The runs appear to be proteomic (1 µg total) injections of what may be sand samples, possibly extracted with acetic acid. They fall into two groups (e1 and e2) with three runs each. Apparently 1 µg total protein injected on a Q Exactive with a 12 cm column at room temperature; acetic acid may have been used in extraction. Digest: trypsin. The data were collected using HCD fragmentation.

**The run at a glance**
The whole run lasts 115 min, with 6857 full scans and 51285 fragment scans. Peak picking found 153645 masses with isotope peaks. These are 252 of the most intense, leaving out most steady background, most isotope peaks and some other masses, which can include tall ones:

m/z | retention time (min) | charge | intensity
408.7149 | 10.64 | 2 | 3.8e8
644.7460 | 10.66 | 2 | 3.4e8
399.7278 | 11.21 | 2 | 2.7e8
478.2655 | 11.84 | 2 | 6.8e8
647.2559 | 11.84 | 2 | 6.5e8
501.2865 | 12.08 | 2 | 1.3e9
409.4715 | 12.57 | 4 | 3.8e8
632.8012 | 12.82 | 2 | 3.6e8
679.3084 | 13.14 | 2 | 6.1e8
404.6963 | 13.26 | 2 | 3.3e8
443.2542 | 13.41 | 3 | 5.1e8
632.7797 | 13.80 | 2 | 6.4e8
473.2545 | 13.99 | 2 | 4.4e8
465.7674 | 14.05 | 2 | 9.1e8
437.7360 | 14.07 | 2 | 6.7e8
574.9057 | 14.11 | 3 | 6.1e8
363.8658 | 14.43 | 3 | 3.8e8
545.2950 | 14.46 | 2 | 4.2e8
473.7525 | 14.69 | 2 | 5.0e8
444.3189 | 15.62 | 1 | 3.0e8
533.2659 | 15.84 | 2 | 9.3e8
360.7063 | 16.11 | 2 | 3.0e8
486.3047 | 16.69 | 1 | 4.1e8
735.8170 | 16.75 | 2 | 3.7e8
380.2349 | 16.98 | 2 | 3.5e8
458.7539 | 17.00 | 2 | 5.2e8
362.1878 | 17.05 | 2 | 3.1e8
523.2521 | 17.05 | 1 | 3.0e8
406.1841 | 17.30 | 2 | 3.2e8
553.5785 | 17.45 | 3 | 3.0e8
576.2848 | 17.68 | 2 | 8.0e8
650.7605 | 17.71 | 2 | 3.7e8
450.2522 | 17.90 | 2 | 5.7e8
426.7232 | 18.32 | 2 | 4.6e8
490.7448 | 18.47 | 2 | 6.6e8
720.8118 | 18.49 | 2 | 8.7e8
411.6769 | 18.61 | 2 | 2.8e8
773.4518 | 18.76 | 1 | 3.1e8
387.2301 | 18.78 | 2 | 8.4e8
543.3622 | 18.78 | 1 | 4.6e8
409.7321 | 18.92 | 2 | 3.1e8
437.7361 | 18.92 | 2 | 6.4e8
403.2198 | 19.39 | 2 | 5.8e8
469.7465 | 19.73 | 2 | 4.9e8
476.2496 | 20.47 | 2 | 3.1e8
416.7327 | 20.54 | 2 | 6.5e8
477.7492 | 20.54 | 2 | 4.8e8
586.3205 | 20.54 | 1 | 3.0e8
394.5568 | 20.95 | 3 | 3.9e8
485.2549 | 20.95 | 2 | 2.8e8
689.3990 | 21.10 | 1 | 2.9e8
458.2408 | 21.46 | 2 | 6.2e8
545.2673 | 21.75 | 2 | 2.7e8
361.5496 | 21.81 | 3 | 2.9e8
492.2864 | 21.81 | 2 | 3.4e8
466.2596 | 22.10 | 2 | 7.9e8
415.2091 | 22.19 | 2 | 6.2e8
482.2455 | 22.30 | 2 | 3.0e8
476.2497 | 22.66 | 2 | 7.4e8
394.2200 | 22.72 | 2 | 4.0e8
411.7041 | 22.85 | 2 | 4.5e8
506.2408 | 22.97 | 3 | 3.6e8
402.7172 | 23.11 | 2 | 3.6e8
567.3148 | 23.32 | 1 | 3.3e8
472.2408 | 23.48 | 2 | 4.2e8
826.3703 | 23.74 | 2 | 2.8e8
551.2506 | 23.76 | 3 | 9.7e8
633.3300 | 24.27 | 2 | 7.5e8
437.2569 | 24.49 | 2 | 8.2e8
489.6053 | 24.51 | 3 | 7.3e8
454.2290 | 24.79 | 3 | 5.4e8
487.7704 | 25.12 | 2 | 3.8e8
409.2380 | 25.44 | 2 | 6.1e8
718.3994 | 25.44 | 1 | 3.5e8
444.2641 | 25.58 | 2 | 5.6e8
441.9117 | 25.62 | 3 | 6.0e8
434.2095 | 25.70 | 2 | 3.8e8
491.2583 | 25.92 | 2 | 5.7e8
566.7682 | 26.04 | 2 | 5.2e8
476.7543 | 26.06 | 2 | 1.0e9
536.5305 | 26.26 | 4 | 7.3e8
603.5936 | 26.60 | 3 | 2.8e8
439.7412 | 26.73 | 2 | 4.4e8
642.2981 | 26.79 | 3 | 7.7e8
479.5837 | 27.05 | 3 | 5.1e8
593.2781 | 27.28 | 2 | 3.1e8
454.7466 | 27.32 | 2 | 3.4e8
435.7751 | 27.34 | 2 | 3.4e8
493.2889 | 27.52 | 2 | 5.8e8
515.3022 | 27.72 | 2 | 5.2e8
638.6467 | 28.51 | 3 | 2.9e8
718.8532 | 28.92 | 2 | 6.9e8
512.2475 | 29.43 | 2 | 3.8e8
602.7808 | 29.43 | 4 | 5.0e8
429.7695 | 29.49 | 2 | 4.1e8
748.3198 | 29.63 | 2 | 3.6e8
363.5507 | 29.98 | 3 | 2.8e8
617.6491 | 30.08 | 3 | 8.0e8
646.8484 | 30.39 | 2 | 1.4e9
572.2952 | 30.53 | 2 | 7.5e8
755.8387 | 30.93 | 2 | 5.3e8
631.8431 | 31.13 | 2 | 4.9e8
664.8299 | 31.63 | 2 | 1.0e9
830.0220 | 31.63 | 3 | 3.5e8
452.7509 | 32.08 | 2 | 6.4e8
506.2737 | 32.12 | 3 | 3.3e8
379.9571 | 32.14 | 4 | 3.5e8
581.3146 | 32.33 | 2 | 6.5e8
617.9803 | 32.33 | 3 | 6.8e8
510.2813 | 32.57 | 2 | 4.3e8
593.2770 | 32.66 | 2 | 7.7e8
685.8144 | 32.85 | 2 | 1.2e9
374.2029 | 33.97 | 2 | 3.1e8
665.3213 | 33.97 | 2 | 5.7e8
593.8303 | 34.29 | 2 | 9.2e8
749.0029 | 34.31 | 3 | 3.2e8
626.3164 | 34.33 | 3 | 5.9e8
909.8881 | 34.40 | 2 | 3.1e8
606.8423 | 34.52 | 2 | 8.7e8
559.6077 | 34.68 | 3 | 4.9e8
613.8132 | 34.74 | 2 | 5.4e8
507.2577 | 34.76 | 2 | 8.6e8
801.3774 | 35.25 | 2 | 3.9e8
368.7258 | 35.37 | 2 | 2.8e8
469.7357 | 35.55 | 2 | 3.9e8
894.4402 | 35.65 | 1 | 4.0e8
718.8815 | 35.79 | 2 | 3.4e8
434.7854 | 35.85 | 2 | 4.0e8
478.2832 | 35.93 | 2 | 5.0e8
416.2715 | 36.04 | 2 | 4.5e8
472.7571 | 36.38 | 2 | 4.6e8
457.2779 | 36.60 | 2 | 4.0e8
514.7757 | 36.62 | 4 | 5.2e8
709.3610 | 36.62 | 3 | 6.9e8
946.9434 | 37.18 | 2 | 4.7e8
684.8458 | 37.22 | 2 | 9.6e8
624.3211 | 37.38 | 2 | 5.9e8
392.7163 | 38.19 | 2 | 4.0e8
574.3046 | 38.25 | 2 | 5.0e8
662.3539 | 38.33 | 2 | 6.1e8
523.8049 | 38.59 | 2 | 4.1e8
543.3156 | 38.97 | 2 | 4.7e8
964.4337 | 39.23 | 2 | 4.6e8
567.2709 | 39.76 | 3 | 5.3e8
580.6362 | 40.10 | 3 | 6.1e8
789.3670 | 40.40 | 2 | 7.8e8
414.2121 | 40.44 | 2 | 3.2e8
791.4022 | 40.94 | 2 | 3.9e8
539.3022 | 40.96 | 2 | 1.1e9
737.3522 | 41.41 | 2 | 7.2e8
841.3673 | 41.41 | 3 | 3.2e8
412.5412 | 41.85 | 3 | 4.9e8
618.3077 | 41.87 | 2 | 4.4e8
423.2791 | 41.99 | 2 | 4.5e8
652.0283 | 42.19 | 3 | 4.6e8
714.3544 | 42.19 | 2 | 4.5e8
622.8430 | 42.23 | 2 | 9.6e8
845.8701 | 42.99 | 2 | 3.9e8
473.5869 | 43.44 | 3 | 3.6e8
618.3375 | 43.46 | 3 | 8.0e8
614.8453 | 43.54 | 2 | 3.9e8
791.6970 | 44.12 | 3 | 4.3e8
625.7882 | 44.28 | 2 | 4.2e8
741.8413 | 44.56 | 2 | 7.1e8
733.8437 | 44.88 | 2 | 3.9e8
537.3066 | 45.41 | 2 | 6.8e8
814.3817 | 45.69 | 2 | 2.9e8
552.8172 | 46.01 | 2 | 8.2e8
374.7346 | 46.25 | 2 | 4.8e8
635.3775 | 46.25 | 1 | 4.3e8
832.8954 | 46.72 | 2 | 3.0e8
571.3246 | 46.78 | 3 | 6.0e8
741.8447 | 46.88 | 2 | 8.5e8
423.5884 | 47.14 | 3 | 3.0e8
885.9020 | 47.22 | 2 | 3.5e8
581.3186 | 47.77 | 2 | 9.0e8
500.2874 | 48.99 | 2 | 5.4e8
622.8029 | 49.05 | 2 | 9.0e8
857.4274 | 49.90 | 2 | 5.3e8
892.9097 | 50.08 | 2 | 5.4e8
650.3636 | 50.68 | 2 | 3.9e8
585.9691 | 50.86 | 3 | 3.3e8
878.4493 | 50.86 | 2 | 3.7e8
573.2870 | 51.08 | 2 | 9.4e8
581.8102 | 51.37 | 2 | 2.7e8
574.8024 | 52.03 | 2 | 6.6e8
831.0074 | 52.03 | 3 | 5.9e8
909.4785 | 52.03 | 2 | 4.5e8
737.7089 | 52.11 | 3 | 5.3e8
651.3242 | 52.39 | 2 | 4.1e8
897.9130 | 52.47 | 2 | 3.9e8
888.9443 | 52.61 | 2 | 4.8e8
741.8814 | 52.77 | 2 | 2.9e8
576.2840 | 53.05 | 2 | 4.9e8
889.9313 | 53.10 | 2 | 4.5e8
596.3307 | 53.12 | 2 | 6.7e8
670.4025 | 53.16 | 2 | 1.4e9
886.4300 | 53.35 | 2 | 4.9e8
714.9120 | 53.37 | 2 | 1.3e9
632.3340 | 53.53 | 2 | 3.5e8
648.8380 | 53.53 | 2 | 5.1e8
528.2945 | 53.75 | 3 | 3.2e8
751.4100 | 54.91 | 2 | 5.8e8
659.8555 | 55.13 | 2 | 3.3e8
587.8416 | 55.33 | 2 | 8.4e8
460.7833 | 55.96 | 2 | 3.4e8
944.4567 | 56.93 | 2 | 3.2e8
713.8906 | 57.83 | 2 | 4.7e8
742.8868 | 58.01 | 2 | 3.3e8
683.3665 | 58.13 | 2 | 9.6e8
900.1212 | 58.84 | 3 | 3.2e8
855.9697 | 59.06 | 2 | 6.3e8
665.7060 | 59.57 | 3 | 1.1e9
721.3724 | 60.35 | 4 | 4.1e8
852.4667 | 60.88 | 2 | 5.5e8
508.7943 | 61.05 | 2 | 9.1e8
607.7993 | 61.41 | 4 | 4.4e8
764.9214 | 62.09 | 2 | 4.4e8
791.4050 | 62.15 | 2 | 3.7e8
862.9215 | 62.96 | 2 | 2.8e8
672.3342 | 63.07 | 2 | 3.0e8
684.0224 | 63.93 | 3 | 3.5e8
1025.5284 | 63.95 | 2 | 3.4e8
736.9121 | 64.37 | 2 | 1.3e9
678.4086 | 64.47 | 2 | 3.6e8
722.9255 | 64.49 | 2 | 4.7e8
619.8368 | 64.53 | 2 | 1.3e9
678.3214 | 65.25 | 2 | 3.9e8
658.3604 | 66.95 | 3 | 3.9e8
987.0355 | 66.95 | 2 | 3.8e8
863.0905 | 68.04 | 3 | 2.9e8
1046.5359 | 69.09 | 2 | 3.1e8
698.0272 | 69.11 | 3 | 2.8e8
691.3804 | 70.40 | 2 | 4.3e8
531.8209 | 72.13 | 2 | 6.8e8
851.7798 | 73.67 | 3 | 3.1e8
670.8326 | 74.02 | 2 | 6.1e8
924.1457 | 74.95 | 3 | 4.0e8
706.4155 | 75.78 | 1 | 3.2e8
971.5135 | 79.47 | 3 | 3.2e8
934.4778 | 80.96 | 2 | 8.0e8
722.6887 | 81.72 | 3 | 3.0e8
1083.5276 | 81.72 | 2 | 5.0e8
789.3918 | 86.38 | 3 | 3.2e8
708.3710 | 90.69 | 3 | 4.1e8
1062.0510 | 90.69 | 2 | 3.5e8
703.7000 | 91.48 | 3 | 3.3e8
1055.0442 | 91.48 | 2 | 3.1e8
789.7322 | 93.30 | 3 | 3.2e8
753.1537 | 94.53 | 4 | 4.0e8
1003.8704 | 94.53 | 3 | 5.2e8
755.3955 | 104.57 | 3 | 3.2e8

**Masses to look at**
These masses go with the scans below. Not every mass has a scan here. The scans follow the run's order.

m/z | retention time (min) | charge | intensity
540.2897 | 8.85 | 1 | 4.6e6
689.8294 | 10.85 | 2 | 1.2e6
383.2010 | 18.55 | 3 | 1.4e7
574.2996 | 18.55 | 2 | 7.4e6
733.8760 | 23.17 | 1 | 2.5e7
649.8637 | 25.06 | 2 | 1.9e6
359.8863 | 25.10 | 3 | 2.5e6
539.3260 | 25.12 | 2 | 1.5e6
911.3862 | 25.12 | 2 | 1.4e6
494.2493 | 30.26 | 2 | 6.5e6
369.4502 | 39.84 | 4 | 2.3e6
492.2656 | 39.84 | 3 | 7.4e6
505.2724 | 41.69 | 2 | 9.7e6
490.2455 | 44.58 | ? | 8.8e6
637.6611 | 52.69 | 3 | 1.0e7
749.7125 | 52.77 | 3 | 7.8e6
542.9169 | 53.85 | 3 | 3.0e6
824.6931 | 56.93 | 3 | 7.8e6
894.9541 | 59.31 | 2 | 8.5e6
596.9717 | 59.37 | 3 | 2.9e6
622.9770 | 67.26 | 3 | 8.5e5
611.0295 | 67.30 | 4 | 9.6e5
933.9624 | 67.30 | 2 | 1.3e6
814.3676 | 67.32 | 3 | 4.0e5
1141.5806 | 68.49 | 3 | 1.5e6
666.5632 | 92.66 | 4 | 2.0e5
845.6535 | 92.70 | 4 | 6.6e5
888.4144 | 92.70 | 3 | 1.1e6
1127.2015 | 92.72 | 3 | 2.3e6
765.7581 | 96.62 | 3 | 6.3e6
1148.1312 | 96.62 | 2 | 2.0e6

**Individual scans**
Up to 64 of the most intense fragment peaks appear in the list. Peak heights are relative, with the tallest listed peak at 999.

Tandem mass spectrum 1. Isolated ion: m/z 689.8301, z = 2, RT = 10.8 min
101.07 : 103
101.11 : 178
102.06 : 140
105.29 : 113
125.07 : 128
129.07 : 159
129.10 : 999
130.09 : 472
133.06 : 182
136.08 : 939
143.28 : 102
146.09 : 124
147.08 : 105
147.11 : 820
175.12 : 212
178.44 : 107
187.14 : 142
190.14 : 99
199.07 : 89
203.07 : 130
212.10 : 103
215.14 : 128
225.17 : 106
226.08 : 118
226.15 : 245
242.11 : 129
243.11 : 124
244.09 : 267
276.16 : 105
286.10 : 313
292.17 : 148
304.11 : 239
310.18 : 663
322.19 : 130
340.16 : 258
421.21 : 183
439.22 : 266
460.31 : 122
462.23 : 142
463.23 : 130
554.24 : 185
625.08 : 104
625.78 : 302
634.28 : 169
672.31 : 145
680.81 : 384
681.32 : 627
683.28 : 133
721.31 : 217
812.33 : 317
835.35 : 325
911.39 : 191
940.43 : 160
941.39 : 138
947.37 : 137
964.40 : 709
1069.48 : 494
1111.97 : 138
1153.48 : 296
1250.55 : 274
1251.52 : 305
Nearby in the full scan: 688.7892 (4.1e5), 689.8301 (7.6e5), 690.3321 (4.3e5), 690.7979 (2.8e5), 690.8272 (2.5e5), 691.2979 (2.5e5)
Putative IDs:
- KPNQVEEDEYK | 0.99
Ion assignments: y_1-H2O at 129.10, Imm-Y at 136.08, y_1 at 147.11, y_2 at 310.18, precursor-NH3 2+ at 681.32, b_9 at 1069.48, y_1-NH3 at 130.09, precursor-H2O 2+ at 680.81, y_6 at 812.33, y_10 2+ at 625.78, y_9 at 1153.48, y_10 at 1250.55, y_3 at 439.22, int PNQ at 340.16, b_2 at 226.15, y_7 at 911.39, y_4 at 554.24, y_3-H2O at 421.21, a_1 at 101.11, b_8 at 940.43, Imm-E at 102.06, y_5 at 683.28, b_3-H2O at 322.19, int NQ at 243.11, int PN at 212.10, Imm-Q at 101.07
Probably co-isolated: SDTIENSGDGETR/2 at m/z 690.80, with y_1 at 175.12, y_2 at 276.16, b_3 at 304.11, y_4 at 462.23, y_6 at 634.28, y_7 at 721.31, y_8 at 835.35, y_9 at 964.40

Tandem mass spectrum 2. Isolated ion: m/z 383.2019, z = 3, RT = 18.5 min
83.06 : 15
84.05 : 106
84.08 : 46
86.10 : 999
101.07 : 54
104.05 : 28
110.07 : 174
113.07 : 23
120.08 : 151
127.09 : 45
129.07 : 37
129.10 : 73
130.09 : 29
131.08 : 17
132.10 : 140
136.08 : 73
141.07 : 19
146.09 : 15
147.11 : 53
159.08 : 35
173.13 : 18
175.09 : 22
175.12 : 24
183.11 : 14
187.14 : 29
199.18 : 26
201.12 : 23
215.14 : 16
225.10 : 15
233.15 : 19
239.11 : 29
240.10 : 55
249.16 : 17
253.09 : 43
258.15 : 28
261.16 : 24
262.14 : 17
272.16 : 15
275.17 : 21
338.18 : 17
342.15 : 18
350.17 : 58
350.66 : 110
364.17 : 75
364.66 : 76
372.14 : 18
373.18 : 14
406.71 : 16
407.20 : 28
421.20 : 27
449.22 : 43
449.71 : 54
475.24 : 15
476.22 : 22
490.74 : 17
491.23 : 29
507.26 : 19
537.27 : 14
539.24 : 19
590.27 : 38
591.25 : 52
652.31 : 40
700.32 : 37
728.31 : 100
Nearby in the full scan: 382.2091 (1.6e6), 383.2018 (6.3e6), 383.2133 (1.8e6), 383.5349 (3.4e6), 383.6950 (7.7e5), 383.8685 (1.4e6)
Putative IDs:
- QQVHDHLGTL | 0.90
Ion assignments: Imm-L/I at 86.10, Imm-H at 110.07, y_1 at 132.10, Imm-Q-NH3 at 84.05, b_6-NH3 at 728.31, b_6-NH3 2+ at 364.66, b_6-H2O 2+ at 364.17, b_2-NH3 at 240.10, a_1 at 101.07, b_8-NH3 2+ at 449.71, b_5-NH3 at 591.25, b_8-H2O 2+ at 449.22, int HD at 253.09, b_5-H2O at 590.27, int GT at 159.08, b_2-H2O at 239.11, b_7-NH3 2+ at 421.20, b_4-NH3 at 476.22, y_2 at 233.15, int GT-H2O at 141.07, int GT-CO at 131.08, b_3-H2O at 338.18, y_2-H2O at 215.14, y_3-H2O at 272.16, int HD-CO at 225.10, b_4-H2O at 475.24, b_6 2+ at 373.18

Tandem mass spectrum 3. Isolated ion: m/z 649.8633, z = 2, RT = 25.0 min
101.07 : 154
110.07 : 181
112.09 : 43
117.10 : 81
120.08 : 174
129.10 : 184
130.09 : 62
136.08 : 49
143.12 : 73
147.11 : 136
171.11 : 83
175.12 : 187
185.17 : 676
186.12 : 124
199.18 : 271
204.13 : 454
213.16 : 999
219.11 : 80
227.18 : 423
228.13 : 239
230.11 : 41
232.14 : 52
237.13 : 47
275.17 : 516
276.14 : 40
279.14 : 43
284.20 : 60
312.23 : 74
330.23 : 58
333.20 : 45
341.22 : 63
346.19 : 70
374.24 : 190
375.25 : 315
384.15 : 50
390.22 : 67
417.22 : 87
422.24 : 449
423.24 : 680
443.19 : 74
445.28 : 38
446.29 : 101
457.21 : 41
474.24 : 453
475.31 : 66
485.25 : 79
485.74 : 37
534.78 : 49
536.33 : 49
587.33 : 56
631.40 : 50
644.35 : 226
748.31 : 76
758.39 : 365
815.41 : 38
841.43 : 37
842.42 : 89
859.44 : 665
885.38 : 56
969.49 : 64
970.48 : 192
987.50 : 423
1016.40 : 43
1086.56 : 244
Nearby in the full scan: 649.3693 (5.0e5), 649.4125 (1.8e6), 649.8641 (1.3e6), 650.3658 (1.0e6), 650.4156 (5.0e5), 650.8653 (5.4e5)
Putative IDs:
- VLVQTNGIGANGR | 0.99
Ion assignments: b_2 at 213.16, a_2 at 185.17, y_9 at 859.44, y_5 at 474.24, y_10 at 987.50, y_8 at 758.39, y_11 at 1086.56, int VQ at 228.13, y_7 at 644.35, y_10-NH3 at 970.48, y_1 at 175.12, Imm-Q at 101.07, y_4 at 417.22, int GI at 171.11, y_10-H2O 2+ at 485.25, b_3 at 312.23, int GI-CO at 143.12, y_3 at 346.19, y_10-H2O at 969.49, int LVQ at 341.22, y_6 at 587.33, y_2 at 232.14, y_11-H2O 2+ at 534.78, Imm-R-NH3 at 112.09, y_5-NH3 at 457.21, int QT at 230.11, y_10-NH3 2+ at 485.74, y_9-H2O at 841.43

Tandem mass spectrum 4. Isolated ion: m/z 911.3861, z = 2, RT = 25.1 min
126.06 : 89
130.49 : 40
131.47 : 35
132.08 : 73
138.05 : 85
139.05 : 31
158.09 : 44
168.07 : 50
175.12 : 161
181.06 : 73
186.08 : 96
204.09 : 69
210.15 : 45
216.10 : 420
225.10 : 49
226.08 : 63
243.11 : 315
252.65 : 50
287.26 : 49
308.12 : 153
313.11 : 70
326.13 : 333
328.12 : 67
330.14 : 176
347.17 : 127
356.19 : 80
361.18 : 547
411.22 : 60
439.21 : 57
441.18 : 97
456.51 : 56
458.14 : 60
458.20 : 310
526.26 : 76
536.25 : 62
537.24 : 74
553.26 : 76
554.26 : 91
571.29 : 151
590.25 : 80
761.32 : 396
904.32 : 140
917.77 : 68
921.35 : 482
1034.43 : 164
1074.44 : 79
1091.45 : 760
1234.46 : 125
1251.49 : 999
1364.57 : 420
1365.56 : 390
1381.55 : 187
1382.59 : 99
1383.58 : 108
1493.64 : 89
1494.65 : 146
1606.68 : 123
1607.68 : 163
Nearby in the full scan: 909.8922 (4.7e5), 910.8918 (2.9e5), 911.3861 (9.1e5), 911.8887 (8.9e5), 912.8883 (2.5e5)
Putative IDs:
- SQNQLC[Carbamidomethyl]GLC[Carbamidomethyl]GNNDGER | 0.99
Ion assignments: y_11 at 1251.49, y_10 at 1091.45, y_3 at 361.18, y_8 at 921.35, b_2 at 216.10, y_12 at 1364.57, y_7 at 761.32, int QN at 243.11, b_4 at 458.20, b_3 at 330.14, y_9 at 1034.43, y_14 13C at 1607.68, y_1 at 175.12, b_5 at 571.29, y_8-NH3 at 904.32, y_11-NH3 at 1234.46, y_14 at 1606.68, b_4-NH3 at 441.18, b_5-NH3 at 554.26, int NQL at 356.19, y_5 at 590.25, y_10-NH3 at 1074.44, b_3-NH3 at 313.11, y_1-NH3 at 158.09

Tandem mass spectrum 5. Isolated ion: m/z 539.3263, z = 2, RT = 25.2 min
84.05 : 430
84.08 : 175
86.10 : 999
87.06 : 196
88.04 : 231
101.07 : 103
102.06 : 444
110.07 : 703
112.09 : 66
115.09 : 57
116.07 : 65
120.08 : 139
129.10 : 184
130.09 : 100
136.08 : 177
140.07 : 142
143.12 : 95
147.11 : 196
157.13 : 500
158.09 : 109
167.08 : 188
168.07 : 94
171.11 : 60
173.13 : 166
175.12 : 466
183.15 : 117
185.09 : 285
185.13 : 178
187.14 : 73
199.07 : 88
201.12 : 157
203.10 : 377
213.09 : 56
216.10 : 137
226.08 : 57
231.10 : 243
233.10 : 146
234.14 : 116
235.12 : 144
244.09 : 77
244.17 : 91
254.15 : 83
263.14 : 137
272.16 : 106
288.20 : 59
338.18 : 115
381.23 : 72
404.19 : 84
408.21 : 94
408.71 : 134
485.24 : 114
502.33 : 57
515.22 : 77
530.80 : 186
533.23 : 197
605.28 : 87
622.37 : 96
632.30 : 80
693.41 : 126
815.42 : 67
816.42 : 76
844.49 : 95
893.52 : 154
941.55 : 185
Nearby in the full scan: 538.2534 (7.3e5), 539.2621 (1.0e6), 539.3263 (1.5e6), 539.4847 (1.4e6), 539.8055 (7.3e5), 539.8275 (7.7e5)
Putative IDs:
- AISLALQHPK | 0.99
Ion assignments: Imm-L/I at 86.10, Imm-H at 110.07, a_2 at 157.13, Imm-Q-NH3 at 84.05, y_1 at 147.11, y_1-H2O at 129.10, b_2 at 185.13, Imm-K-NH3 at 84.08, y_8 at 893.52, y_6 at 693.41, b_3 at 272.16, Imm-Q at 101.07, y_1-NH3 at 130.09, y_5 at 622.37, y_2 at 244.17, b_3-H2O at 254.15, y_3 at 381.23

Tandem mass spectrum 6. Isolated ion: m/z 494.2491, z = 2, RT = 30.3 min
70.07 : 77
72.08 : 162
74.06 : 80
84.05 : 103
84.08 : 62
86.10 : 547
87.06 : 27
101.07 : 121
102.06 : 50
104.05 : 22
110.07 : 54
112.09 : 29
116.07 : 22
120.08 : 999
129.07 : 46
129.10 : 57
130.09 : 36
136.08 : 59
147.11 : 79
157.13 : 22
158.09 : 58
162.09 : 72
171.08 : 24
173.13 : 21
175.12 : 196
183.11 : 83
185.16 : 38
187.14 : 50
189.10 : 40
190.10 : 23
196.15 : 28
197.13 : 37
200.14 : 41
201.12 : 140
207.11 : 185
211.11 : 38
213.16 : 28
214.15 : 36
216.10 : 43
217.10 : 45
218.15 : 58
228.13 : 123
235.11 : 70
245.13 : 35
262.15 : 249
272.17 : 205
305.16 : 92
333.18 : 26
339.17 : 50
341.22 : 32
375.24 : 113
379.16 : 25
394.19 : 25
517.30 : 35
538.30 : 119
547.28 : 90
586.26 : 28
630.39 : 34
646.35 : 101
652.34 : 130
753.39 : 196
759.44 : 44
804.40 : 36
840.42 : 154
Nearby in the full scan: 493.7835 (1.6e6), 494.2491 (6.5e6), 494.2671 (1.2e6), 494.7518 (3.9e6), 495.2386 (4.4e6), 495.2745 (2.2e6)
Putative IDs:
- FSTNYLSR | 0.99
Ion assignments: Imm-F at 120.08, Imm-L/I at 86.10, y_2 at 262.15, y_6 at 753.39, y_1 at 175.12, a_2 at 207.11, y_7 at 840.42, int LS at 201.12, y_5 at 652.34, y_4 at 538.30, y_3 at 375.24, int LS-H2O at 183.11, Imm-T at 74.06, b_2 at 235.11, Imm-Y at 136.08, y_1-NH3 at 158.09, b_2-H2O at 217.10, int TN at 216.10, y_2-NH3 at 245.13, Imm-R-NH3 at 112.09, Imm-N at 87.06, int TNY at 379.16, int LS-CO at 173.13

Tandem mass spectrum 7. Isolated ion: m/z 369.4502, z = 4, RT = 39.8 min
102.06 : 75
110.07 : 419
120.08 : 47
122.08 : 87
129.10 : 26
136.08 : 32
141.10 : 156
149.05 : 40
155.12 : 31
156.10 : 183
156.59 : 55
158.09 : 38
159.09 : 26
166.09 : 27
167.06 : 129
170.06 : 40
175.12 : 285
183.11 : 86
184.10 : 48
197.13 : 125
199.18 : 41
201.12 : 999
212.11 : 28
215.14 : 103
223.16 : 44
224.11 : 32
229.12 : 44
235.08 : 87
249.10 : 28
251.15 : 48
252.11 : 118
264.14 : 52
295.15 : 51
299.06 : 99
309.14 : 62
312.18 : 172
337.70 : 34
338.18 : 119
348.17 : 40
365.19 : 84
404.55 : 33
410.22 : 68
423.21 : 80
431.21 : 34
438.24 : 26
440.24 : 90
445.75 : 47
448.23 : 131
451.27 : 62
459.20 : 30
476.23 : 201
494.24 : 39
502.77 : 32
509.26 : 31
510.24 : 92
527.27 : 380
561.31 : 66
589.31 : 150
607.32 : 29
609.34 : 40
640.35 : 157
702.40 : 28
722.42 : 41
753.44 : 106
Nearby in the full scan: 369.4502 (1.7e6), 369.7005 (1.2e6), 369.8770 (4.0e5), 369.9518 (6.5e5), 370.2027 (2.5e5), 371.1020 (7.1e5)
Putative IDs:
- DIELNHLISQHR | 0.99
Ion assignments: a_2 at 201.12, Imm-H at 110.07, y_4 at 527.27, y_1 at 175.12, y_2 at 312.18, y_5 at 640.35, int NH at 252.11, y_6 at 753.44, y_4-NH3 at 510.24, y_3 at 440.24, precursor-NH3 4+ at 365.19, y_3-NH3 at 423.21, Imm-E at 102.06, int HLIS at 451.27, y_2 2+ at 156.59, y_4 2+ at 264.14, y_2-NH3 at 295.15, int HL at 251.15, y_7 2+ at 445.75, int HL-CO at 223.16, b_2 at 229.12, y_1-NH3 at 158.09, y_8 2+ at 502.77, int NH-CO at 224.11, y_4-H2O at 509.26, y_3-NH3 2+ at 212.11

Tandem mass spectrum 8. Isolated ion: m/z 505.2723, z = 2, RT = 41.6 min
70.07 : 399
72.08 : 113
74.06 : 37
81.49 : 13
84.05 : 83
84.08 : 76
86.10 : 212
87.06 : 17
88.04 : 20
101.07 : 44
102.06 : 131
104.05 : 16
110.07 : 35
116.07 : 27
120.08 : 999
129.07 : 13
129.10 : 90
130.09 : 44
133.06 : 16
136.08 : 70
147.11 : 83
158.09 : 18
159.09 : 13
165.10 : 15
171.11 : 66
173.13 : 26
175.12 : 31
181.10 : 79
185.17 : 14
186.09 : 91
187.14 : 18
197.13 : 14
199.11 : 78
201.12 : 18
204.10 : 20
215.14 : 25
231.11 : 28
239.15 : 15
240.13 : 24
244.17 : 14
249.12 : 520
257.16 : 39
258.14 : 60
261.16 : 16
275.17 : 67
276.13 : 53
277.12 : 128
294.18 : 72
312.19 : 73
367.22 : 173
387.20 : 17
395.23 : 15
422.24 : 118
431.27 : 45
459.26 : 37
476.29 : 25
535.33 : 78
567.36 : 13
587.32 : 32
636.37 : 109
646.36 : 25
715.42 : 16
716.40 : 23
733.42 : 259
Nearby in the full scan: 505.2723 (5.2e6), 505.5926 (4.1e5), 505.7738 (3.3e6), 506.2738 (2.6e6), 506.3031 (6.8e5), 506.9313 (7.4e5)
Putative IDs:
- FEPTLFQK | 0.99
Ion assignments: Imm-F at 120.08, a_2 at 249.12, Imm-P at 70.07, y_6 at 733.42, Imm-L/I at 86.10, y_6 2+ at 367.22, Imm-E at 102.06, b_2 at 277.12, y_3 at 422.24, y_5 at 636.37, y_1-H2O at 129.10, Imm-E-H2O at 84.05, y_1 at 147.11, int PT-H2O at 181.10, int PT at 199.11, y_4 at 535.33, Imm-K-NH3 at 84.08, int PTL at 312.19, int PTL-H2O at 294.18, y_2 at 275.17, int PT-CO at 171.11, y_2-NH3 at 258.14, int FQ at 276.13, y_1-NH3 at 130.09, Imm-Q at 101.07, y_2-H2O at 257.16, Imm-T at 74.06, int PTLF at 459.26, int PTLFQ at 587.32, int TL at 215.14, y_6-NH3 at 716.40, int TL-CO at 187.14, int LF at 261.16, y_6-H2O at 715.42, int TL-H2O at 197.13

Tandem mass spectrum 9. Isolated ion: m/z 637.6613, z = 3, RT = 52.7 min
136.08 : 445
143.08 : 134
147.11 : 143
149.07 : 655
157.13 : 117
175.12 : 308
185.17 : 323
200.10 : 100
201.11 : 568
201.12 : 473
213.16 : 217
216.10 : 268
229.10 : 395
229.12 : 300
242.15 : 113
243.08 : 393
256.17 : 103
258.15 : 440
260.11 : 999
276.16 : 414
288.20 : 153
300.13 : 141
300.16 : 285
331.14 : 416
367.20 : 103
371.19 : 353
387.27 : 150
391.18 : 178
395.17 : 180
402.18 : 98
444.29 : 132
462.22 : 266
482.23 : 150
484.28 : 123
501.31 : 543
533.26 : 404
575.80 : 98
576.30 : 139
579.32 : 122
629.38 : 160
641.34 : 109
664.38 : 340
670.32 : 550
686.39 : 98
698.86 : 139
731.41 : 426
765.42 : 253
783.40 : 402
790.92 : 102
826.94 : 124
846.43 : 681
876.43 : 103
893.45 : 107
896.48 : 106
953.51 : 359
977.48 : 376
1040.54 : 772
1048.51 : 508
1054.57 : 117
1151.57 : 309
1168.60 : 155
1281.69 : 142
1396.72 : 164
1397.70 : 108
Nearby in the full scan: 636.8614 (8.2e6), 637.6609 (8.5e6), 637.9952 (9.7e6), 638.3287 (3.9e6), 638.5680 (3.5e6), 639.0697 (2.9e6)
Putative IDs:
- MQAALDLQSGILHAADEK | 0.99
Ion assignments: b_2 at 260.11, y_10 at 1040.54, y_6 at 670.32, int LD-CO at 201.12, y_2-H2O at 258.15, b_3 at 331.14, y_2 at 276.16, y_5 at 533.26, y_7 at 783.40, b_2-NH3 at 243.08, y_9 at 953.51, int AALD at 371.19, y_11-NH3 at 1151.57, int LD at 229.12, int ALD at 300.16, int QS at 216.10, y_4 at 462.22, int HAAD at 395.17, y_3 at 391.18, y_13 at 1396.72, y_11 at 1168.60, y_1 at 147.11, y_11-H2O 2+ 13C at 576.30, y_13 2+ at 698.86, int AA at 143.08, int LQ at 242.15, y_12 2+ at 641.34, y_8 at 896.48, int AAL at 256.17, y_15 2+ at 790.92, int QA at 200.10, y_11-H2O 2+ at 575.80, b_4 at 402.18

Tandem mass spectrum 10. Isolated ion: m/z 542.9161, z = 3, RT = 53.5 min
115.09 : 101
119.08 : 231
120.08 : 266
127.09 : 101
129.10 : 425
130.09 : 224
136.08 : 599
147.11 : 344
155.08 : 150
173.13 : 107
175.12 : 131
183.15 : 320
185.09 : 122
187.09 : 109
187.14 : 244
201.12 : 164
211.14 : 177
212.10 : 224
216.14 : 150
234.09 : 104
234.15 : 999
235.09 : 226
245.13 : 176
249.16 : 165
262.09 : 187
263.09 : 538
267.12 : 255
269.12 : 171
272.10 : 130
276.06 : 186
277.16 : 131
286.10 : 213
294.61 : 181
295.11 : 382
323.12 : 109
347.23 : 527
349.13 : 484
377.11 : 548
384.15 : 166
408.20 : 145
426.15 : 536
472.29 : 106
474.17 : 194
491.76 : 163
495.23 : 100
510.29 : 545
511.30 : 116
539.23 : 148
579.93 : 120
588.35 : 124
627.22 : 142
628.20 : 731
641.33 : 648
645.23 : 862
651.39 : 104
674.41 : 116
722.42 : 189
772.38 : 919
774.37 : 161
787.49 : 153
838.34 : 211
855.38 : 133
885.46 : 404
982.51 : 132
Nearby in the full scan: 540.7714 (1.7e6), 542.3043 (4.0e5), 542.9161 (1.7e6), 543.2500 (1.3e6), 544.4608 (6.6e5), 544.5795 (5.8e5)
Putative IDs:
- TC[Carbamidomethyl]DPNGPLMMYISK | 0.99
Ion assignments: y_2 at 234.15, y_6 at 772.38, b_6 at 645.23, b_6-NH3 at 628.20, y_5 at 641.33, Imm-Y at 136.08, b_3 at 377.11, y_4 at 510.29, int MM at 263.09, int MMY at 426.15, y_3 at 347.23, y_1-H2O at 129.10, y_7 at 885.46, int MY at 295.11, y_1 at 147.11, int PL-CO at 183.15, int MY-CO at 267.12, int MM-CO at 235.09, int PN at 212.10, y_1-NH3 at 130.09, b_8-NH3 at 838.34, b_4 at 474.17, b_2 at 262.09, int C[Carbamidomethyl]D at 276.06, int PL at 211.14, int LM at 245.13, int PNG at 269.12, int DPNG at 384.15, int YI-CO at 249.16, int IS at 201.12, y_8 2+ at 491.76, int GP at 155.08, y_2-H2O at 216.14, int LMMY at 539.23, int MYI at 408.20, b_6-H2O at 627.22, y_8 at 982.51, int YI at 277.16, int IS-CO at 173.13, a_2 at 234.09, int GP-CO at 127.09, int MYIS at 495.23

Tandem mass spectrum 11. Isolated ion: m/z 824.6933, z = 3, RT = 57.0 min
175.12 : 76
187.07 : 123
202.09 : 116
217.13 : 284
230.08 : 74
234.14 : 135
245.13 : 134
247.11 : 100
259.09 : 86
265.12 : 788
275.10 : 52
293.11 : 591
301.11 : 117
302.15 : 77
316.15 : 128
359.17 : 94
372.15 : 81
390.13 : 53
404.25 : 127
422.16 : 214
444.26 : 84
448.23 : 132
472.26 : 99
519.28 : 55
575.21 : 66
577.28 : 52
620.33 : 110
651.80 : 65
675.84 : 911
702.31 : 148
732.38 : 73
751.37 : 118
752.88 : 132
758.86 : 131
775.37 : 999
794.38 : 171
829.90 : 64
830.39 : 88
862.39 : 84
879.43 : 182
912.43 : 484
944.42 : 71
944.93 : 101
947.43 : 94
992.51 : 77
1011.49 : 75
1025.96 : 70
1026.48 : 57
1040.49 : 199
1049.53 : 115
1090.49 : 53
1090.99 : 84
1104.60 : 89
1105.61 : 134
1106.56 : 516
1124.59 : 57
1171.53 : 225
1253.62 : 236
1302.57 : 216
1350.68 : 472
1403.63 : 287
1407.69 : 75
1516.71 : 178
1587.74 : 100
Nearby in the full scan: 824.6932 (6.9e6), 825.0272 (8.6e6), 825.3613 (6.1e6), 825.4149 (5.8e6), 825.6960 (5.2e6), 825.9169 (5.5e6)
Putative IDs:
- YEEYDNAALTMMQHPTESWR | 0.99
Ion assignments: y_6 at 775.37, a_2 at 265.12, b_2 at 293.11, y_7 at 912.43, y_11 at 1403.63, y_9 at 1171.53, y_10 at 1302.57, b_3 at 422.16, y_8 at 1040.49, y_12 at 1516.71, y_13 2+ at 794.38, y_11 2+ at 702.31, y_3 at 448.23, y_12 2+ at 758.86, int DNA at 301.11, y_16 2+ 13C at 944.93, y_13 at 1587.74, y_14 2+ 13C at 830.39, int EE at 259.09, y_18 2+ 13C at 1090.99, int DNAA at 372.15, y_1 at 175.12, int DN at 230.08, y_16 2+ at 944.42, y_17 2+ at 1025.96, y_10 2+ at 651.80, y_14 2+ at 829.90, y_18 2+ at 1090.49, b_2-H2O at 275.10, y_4 at 577.28
Probably co-isolated: GEIPFGGIQMTDGISK/2 at m/z 825.41, with b_2 at 187.07, y_2 at 234.14, y_4 at 404.25, y_5 at 519.28, y_6 at 620.33, y_7 at 751.37, y_8 at 879.43, y_9 at 992.51, y_10 at 1049.53, y_11 at 1106.56, y_12 at 1253.62, y_13 at 1350.68

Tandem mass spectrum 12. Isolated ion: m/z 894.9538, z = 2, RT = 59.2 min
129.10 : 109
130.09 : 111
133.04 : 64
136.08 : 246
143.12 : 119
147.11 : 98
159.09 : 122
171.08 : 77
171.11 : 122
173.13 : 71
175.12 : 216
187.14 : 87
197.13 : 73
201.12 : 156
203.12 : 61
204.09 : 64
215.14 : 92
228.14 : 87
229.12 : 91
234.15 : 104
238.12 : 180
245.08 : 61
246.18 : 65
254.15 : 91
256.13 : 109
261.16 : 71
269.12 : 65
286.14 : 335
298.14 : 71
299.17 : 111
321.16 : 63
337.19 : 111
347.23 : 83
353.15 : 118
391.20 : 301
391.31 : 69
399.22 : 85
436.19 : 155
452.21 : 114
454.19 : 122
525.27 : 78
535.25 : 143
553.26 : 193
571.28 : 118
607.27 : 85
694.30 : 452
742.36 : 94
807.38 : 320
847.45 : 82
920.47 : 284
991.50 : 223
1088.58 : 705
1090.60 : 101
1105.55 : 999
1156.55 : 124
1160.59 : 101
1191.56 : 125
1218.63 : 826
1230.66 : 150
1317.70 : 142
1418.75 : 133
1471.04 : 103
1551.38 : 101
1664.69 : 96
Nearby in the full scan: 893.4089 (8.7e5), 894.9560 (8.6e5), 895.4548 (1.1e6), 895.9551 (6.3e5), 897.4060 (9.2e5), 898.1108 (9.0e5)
Putative IDs:
- TDGPTVINALISTDSER | 0.99
Ion assignments: y_10 at 1105.55, y_11 at 1218.63, y_6 at 694.30, y_7 at 807.38, y_3 at 391.20, y_8 at 920.47, y_9 at 991.50, y_1 at 175.12, b_6-H2O at 553.26, int GPT-H2O at 238.12, int TV at 201.12, y_12 at 1317.70, y_13 at 1418.75, b_5-H2O at 454.19, b_4-H2O at 353.15, b_6 at 571.28, int INA at 299.17, int GPT at 256.13, int IN at 228.14, y_5 at 607.27, int TV-CO at 173.13

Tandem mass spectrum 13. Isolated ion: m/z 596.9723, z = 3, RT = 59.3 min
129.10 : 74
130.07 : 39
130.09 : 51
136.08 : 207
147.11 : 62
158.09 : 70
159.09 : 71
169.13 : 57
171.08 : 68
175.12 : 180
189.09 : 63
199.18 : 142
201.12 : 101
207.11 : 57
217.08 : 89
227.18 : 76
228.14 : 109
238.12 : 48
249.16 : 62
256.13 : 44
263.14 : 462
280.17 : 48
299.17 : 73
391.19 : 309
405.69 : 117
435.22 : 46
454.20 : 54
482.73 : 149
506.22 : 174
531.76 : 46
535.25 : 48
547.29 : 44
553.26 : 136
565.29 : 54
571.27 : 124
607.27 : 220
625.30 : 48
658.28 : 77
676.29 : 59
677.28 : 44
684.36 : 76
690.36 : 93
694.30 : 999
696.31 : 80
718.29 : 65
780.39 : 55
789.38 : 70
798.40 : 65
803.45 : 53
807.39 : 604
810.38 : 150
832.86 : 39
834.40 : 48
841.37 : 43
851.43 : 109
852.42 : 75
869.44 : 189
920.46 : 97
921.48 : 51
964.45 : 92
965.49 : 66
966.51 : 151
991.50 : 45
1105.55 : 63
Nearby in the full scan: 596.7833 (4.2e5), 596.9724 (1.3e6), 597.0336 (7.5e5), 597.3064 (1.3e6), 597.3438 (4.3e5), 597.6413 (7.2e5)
Same neutral mass as scan 12, at another charge and at about the same time. Shared peaks include that scan's y_1, y_3, y_5, y_6, y_7, y_8, y_9 and y_10.
Putative IDs:
- TDGPTVINALISTDSER | 0.99
Ion assignments: y_6 at 694.30, y_7 at 807.39, y_3 at 391.19, y_5 at 607.27, b_9 at 869.44, y_1 at 175.12, y_4 at 506.22, int LI-CO at 199.18, b_6-H2O at 553.26, b_6 at 571.27, b_9-H2O at 851.43, int IN at 228.14, int TV at 201.12, y_8 at 920.46, b_2 at 217.08, int LI at 227.18, b_7 at 684.36, y_1-NH3 at 158.09, y_7-H2O at 789.38, b_10-NH3 at 965.49, b_8 at 798.40, a_2 at 189.09, y_10 at 1105.55, y_6-H2O at 676.29, b_8-H2O at 780.39, b_5-H2O at 454.20, int GPT-H2O at 238.12, y_9 at 991.50, int GPT at 256.13

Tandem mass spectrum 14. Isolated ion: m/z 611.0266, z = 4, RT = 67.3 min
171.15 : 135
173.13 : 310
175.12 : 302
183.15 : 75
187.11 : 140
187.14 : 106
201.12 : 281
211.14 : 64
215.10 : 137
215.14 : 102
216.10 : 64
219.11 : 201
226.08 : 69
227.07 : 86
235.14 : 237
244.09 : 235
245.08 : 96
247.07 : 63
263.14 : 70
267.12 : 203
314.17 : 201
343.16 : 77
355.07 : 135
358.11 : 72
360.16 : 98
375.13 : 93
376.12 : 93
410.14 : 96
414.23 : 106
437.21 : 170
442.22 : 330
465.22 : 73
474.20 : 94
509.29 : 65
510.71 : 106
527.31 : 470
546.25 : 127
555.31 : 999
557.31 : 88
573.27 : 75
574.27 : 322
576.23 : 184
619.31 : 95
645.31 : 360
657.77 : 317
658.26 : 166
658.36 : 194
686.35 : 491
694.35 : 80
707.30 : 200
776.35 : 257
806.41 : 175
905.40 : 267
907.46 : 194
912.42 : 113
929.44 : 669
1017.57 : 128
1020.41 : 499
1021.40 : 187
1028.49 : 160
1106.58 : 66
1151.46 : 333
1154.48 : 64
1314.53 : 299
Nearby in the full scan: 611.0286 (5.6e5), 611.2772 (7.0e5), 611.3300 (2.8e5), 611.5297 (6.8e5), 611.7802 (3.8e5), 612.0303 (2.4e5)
Putative IDs:
- RGPMLMQDVVYMDEMAHFDR | 0.99
Ion assignments: b_5 at 555.31, b_8 at 929.44, y_8 at 1020.41, b_6 at 686.35, a_5 at 527.31, y_5 at 645.31, y_9 at 1151.46, b_4 at 442.22, y_4 at 574.27, y_10 2+ at 657.77, y_1 at 175.12, y_10 at 1314.53, y_7 at 905.40, y_6 at 776.35, int VY-CO at 235.14, int QD at 244.09, int DVV at 314.17, y_3 2+ at 219.11, y_11 2+ at 707.30, y_9 2+ at 576.23, y_3 at 437.21, b_9 at 1028.49, int DV-CO at 187.11, int DV at 215.10, b_8-NH3 at 912.42, a_4 at 414.23, y_8 2+ at 510.71, int DE at 245.08, int YMD at 410.14, int MQDV at 474.20, int MDE at 376.12, int MQD at 375.13, int DE-H2O at 227.07, int QDV at 343.16, b_8 2+ at 465.22, int MDE-H2O at 358.11, int VY at 263.14, int QD-CO at 216.10, int MD at 247.07

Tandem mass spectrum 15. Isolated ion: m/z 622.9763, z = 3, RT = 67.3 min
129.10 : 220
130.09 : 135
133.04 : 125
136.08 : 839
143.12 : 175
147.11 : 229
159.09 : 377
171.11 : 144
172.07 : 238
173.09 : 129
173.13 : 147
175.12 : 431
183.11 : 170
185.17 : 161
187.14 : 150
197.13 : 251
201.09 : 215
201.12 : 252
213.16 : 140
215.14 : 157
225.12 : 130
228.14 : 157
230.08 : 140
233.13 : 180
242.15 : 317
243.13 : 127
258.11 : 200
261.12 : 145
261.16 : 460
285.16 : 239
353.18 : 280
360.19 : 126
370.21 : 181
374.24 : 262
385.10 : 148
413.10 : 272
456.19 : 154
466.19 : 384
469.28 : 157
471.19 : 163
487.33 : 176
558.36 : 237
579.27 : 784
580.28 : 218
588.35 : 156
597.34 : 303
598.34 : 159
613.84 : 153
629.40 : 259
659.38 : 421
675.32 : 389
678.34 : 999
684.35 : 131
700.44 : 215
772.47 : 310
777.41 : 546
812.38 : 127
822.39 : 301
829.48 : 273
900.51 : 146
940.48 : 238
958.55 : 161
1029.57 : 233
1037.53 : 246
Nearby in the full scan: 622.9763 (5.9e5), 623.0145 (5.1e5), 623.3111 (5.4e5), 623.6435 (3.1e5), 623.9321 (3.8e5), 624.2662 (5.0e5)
Putative IDs:
- NGIELTDSPYVVLC[Carbamidomethyl]MR | 0.99
Ion assignments: y_5 at 678.34, Imm-Y at 136.08, y_4 at 579.27, y_6 at 777.41, y_1 at 175.12, y_3 at 466.19, y_8 at 1037.53, b_3 at 285.16, y_7 at 940.48, b_2 at 172.07, b_8-H2O at 812.38, int PYV at 360.19, Imm-C(cam) at 133.04

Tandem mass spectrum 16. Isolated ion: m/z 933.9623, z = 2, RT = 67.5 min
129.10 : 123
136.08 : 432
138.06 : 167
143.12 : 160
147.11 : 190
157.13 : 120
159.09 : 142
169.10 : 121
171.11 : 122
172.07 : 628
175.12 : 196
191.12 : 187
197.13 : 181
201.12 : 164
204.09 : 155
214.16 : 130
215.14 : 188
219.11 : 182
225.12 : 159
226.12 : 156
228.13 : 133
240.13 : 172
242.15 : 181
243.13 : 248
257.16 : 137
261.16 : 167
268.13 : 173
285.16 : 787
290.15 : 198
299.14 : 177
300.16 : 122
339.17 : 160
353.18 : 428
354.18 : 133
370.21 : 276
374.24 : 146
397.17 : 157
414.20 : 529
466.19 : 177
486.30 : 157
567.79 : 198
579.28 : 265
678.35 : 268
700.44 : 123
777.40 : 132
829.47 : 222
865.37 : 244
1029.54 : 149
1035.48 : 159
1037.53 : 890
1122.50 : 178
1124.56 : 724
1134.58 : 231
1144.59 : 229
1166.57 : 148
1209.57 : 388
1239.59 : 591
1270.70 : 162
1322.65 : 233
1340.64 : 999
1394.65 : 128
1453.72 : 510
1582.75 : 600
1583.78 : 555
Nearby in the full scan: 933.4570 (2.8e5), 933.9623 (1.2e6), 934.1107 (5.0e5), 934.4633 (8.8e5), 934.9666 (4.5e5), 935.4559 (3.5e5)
The same neutral mass as scan 15, in a different charge state and at about the same time. The peaks in common include scan 15's b_2, b_3, y_1, y_3, y_4, y_5 and y_8.
Putative IDs:
- NGIELTDSPYVVLC[Carbamidomethyl]MR | 0.99
Ion assignments: y_11 at 1340.64, y_8 at 1037.53, b_3 at 285.16, y_9 at 1124.56, b_2 at 172.07, y_13 at 1582.75, y_10 at 1239.59, b_4 at 414.20, y_12 at 1453.72, Imm-Y at 136.08, y_5 at 678.35, y_4 at 579.28, int IE at 243.13, y_1 at 175.12, int LT at 215.14, int LT-H2O at 197.13, y_3 at 466.19, b_3-NH3 at 268.13, int GI-CO at 143.12, int IE-H2O at 225.12, b_4-NH3 at 397.17, a_3 at 257.16, int GI at 171.11, int GIE at 300.16

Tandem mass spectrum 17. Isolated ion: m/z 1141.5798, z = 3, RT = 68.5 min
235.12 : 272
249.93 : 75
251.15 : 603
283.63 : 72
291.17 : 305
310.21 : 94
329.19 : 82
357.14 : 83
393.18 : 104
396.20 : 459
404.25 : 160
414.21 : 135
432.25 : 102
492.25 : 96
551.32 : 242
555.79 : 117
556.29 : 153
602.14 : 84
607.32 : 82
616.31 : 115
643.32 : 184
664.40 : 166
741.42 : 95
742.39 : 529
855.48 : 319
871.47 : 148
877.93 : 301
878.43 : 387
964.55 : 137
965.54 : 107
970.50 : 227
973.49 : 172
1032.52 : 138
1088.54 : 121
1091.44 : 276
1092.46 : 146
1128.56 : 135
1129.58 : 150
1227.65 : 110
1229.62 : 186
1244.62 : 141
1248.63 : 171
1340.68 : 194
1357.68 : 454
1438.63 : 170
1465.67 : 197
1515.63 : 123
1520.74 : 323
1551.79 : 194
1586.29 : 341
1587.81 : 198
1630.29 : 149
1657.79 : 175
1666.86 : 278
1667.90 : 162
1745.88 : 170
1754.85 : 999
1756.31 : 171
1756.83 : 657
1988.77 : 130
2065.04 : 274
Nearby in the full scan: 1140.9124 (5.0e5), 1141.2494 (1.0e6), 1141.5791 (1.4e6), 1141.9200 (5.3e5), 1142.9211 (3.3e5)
Putative IDs:
- HIYTQVIDSATQPLVPHYDYDSNVLFLSGK with an M+2 precursor | 0.95
Ion assignments: y_15 at 1754.85, b_2 at 251.15, b_6 at 742.39, b_3-H2O at 396.20, b_12 at 1357.68, y_15 2+ 13C at 878.43, y_13 at 1520.74, b_7 at 855.48, y_3 at 291.17, y_15 2+ at 877.93, int PH at 235.12, y_5 at 551.32, b_8 at 970.50, b_11 at 1229.62, b_5 at 643.32, y_14 at 1657.79, y_6 at 664.40, y_4 at 404.25, b_10-H2O 2+ 13C at 556.29, b_18 2+ at 1032.52, y_9 at 964.55, b_3 at 414.21, b_10 at 1128.56, b_10-H2O 2+ at 555.79, int YTQ at 393.18, int PLV at 310.21

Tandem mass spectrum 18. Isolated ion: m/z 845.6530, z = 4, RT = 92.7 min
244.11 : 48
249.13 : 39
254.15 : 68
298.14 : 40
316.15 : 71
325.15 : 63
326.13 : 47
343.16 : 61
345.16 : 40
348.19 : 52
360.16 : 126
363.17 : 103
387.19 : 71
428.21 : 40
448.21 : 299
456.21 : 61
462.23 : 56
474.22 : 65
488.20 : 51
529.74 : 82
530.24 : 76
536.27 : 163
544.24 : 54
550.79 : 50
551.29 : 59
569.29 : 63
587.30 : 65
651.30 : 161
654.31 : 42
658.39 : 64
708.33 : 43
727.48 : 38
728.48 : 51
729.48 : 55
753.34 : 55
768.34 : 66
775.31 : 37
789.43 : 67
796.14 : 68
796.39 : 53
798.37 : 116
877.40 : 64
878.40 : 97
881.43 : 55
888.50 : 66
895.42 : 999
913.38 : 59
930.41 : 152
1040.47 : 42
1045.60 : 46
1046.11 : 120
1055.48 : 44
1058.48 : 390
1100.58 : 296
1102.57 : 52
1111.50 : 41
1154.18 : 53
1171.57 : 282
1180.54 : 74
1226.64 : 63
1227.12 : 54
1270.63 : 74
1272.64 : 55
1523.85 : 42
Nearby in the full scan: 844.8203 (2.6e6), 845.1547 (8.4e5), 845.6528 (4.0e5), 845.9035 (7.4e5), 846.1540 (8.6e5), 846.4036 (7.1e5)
Putative IDs:
- ASLDSINNDPTTQGWFTNFVLYPFDSTSNK | 0.90
Ion assignments: y_8 at 895.42, y_9 at 1058.48, y_8 2+ at 448.21, y_10 at 1171.57, y_5 at 536.27, y_6 at 651.30, b_9 at 930.41, int PFD at 360.16, y_7 at 798.37, int FTN at 363.17, y_8-NH3 at 878.40, y_9 2+ at 529.74, y_11 at 1270.63, b_4 at 387.19, int SLD at 316.15, b_3-H2O at 254.15, b_5 at 474.22, b_6 at 587.30, y_8-H2O at 877.40, b_6-H2O at 569.29, b_5-H2O at 456.21, b_9-NH3 at 913.38, int TNFV at 462.23, y_15-H2O 2+ at 881.43, y_3 at 348.19, int GW at 244.11, y_9-H2O at 1040.47, b_11-NH3 at 1111.50, int PTTQ at 428.21, int SLD-H2O at 298.14, int FTN-H2O at 345.16

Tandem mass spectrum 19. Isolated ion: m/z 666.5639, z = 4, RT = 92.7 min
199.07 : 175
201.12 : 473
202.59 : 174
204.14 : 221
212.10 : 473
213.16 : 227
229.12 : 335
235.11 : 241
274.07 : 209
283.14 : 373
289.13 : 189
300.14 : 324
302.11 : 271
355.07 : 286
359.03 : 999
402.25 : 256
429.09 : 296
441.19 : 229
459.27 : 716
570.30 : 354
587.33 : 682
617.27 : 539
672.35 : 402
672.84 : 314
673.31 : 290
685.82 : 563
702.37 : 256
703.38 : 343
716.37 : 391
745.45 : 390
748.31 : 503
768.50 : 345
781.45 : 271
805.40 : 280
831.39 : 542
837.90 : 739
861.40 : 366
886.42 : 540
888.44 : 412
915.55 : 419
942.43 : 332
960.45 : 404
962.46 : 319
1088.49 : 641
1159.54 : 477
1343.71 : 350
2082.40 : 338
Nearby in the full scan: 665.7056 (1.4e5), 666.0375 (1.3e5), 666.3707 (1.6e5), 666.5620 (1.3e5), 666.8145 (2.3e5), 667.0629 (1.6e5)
Putative IDs:
- MPAWFDLFGLDPNAQEDEQGINR | 0.99
Ion assignments: y_4 at 459.27, y_5 at 587.33, y_9 at 1088.49, y_12 2+ at 685.82, y_7 at 831.39, int PAWFD at 617.27, b_6 at 748.31, y_10 at 1159.54, y_8 at 960.45, y_6 at 716.37, int PNA at 283.14, b_7 at 861.40, y_5-NH3 at 570.30, y_8-H2O at 942.43, b_3 at 300.14, y_3 at 402.25

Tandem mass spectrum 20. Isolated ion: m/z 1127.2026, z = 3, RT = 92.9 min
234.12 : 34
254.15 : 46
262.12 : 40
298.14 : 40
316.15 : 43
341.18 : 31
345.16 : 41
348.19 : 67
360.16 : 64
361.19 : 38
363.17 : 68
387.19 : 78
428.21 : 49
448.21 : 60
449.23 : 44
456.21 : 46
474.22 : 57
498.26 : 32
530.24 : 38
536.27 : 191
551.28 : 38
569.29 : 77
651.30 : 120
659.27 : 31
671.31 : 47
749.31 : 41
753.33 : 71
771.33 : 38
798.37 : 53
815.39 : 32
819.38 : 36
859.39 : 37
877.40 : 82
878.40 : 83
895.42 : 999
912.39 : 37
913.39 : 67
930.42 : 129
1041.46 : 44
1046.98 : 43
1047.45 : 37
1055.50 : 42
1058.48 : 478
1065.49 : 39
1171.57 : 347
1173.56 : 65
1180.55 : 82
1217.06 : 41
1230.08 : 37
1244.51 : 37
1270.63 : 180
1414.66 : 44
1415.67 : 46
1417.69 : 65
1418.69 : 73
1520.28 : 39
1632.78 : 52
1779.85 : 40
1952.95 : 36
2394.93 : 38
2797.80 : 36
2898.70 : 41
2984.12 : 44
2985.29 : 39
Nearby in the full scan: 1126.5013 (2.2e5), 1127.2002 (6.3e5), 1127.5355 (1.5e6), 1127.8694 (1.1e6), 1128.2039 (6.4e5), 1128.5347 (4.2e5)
The same neutral mass as scan 18, at another charge and at about the same time. Recurring here: that scan's y_5, y_6, y_7, y_8, y_8 2+, y_9, y_10 and y_11.
Putative IDs:
- ASLDSINNDPTTQGWFTNFVLYPFDSTSNK | 0.99
Ion assignments: y_8 at 895.42, y_9 at 1058.48, y_10 at 1171.57, y_5 at 536.27, y_11 at 1270.63, b_9 at 930.42, y_6 at 651.30, y_8-NH3 at 878.40, y_8-H2O at 877.40, b_4 at 387.19, b_6-H2O at 569.29, y_12 13C at 1418.69, int FTN at 363.17, y_3 at 348.19, b_9-NH3 at 913.39, y_12 at 1417.69, int PFD at 360.16, y_8 2+ at 448.21, b_5 at 474.22, y_7 at 798.37, y_14 at 1632.78, int PTTQ at 428.21, b_5-H2O at 456.21, b_3-H2O at 254.15, b_14 13C at 1415.67, b_14 at 1414.66, y_9-NH3 at 1041.46, y_4 at 449.23, int SLD at 316.15, y_21-NH3 2+ at 1217.06, int FTN-H2O at 345.16, int NF at 262.12, y_15 at 1779.85, int SLD-H2O at 298.14, int NFV at 361.19, b_9-H2O at 912.39, int NF-CO at 234.12, b_8 at 815.39

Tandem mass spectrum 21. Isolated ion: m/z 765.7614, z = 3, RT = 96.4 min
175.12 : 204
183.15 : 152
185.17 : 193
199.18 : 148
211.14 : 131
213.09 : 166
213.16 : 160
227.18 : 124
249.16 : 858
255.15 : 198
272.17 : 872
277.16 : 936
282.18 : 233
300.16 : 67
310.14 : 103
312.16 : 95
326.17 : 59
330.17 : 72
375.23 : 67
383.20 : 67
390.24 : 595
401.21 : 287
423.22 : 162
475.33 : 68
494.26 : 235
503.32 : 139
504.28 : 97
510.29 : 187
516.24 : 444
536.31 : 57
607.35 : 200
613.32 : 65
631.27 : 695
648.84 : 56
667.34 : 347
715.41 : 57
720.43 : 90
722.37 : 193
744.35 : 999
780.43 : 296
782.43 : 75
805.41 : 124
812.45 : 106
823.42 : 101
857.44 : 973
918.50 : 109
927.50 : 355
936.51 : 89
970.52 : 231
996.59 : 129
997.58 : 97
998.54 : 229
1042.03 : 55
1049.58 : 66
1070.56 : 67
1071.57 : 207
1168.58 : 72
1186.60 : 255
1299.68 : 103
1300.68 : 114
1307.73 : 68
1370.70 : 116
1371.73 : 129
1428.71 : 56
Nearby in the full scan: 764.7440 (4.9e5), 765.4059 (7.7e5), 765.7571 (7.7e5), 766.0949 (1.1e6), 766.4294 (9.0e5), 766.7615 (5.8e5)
Putative IDs:
- YIILPDPLALDTLLIDDEPR | 0.90
Ion assignments: y_6 at 744.35, y_7 at 857.44, b_2 at 277.16, y_2 at 272.17, a_2 at 249.16, y_5 at 631.27, b_3 at 390.24, y_4 at 516.24, y_3 at 401.21, y_10 at 1186.60, int PDPLA at 494.26, int PLA at 282.18, y_8 at 970.52, y_9 at 1071.57, y_1 at 175.12, int PDPLAL at 607.35, y_2-NH3 at 255.15, int PLALD at 510.29, int PD at 213.09, int LPDP at 423.22, int LP-CO at 183.15, int II-CO at 199.18, b_4 at 503.32, int LP at 211.14, int II at 227.18, y_11 13C at 1300.68, b_7 at 812.45, y_11 at 1299.68, int PDP at 310.14, int LDT-H2O at 312.16, int LDT at 330.17, y_10-H2O at 1168.58, a_4 at 475.33, b_12-H2O at 1307.73, y_3-H2O at 383.20, int ALD at 300.16, int LPD at 326.17

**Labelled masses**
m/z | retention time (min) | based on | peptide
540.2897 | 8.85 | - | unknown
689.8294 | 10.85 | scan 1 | KPNQVEEDEYK
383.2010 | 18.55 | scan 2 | QQVHDHLGTL
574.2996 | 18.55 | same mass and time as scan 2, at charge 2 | QQVHDHLGTL
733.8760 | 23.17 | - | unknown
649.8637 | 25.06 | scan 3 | VLVQTNGIGANGR
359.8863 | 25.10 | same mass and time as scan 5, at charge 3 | AISLALQHPK
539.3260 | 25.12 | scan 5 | AISLALQHPK
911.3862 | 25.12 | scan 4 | SQNQLC[Carbamidomethyl]GLC[Carbamidomethyl]GNNDGER
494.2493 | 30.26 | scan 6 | FSTNYLSR
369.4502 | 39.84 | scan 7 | DIELNHLISQHR
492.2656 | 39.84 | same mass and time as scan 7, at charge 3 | DIELNHLISQHR
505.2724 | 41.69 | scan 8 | FEPTLFQK
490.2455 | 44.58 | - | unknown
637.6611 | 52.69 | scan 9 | MQAALDLQSGILHAADEK
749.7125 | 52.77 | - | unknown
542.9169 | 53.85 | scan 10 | TC[Carbamidomethyl]DPNGPLMMYISK
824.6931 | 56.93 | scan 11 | YEEYDNAALTMMQHPTESWR
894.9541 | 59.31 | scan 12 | TDGPTVINALISTDSER
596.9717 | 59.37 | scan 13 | TDGPTVINALISTDSER
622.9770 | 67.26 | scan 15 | NGIELTDSPYVVLC[Carbamidomethyl]MR
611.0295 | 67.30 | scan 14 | RGPMLMQDVVYMDEMAHFDR
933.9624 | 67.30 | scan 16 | NGIELTDSPYVVLC[Carbamidomethyl]MR
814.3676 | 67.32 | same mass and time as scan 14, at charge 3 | RGPMLMQDVVYMDEMAHFDR
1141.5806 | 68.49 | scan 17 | HIYTQVIDSATQPLVPHYDYDSNVLFLSGK with an M+2 precursor
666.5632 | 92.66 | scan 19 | MPAWFDLFGLDPNAQEDEQGINR
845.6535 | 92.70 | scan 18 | ASLDSINNDPTTQGWFTNFVLYPFDSTSNK
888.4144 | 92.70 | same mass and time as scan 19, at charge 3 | MPAWFDLFGLDPNAQEDEQGINR
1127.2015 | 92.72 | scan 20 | ASLDSINNDPTTQGWFTNFVLYPFDSTSNK
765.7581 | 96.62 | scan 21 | YIILPDPLALDTLLIDDEPR
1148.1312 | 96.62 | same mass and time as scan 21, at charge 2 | YIILPDPLALDTLLIDDEPR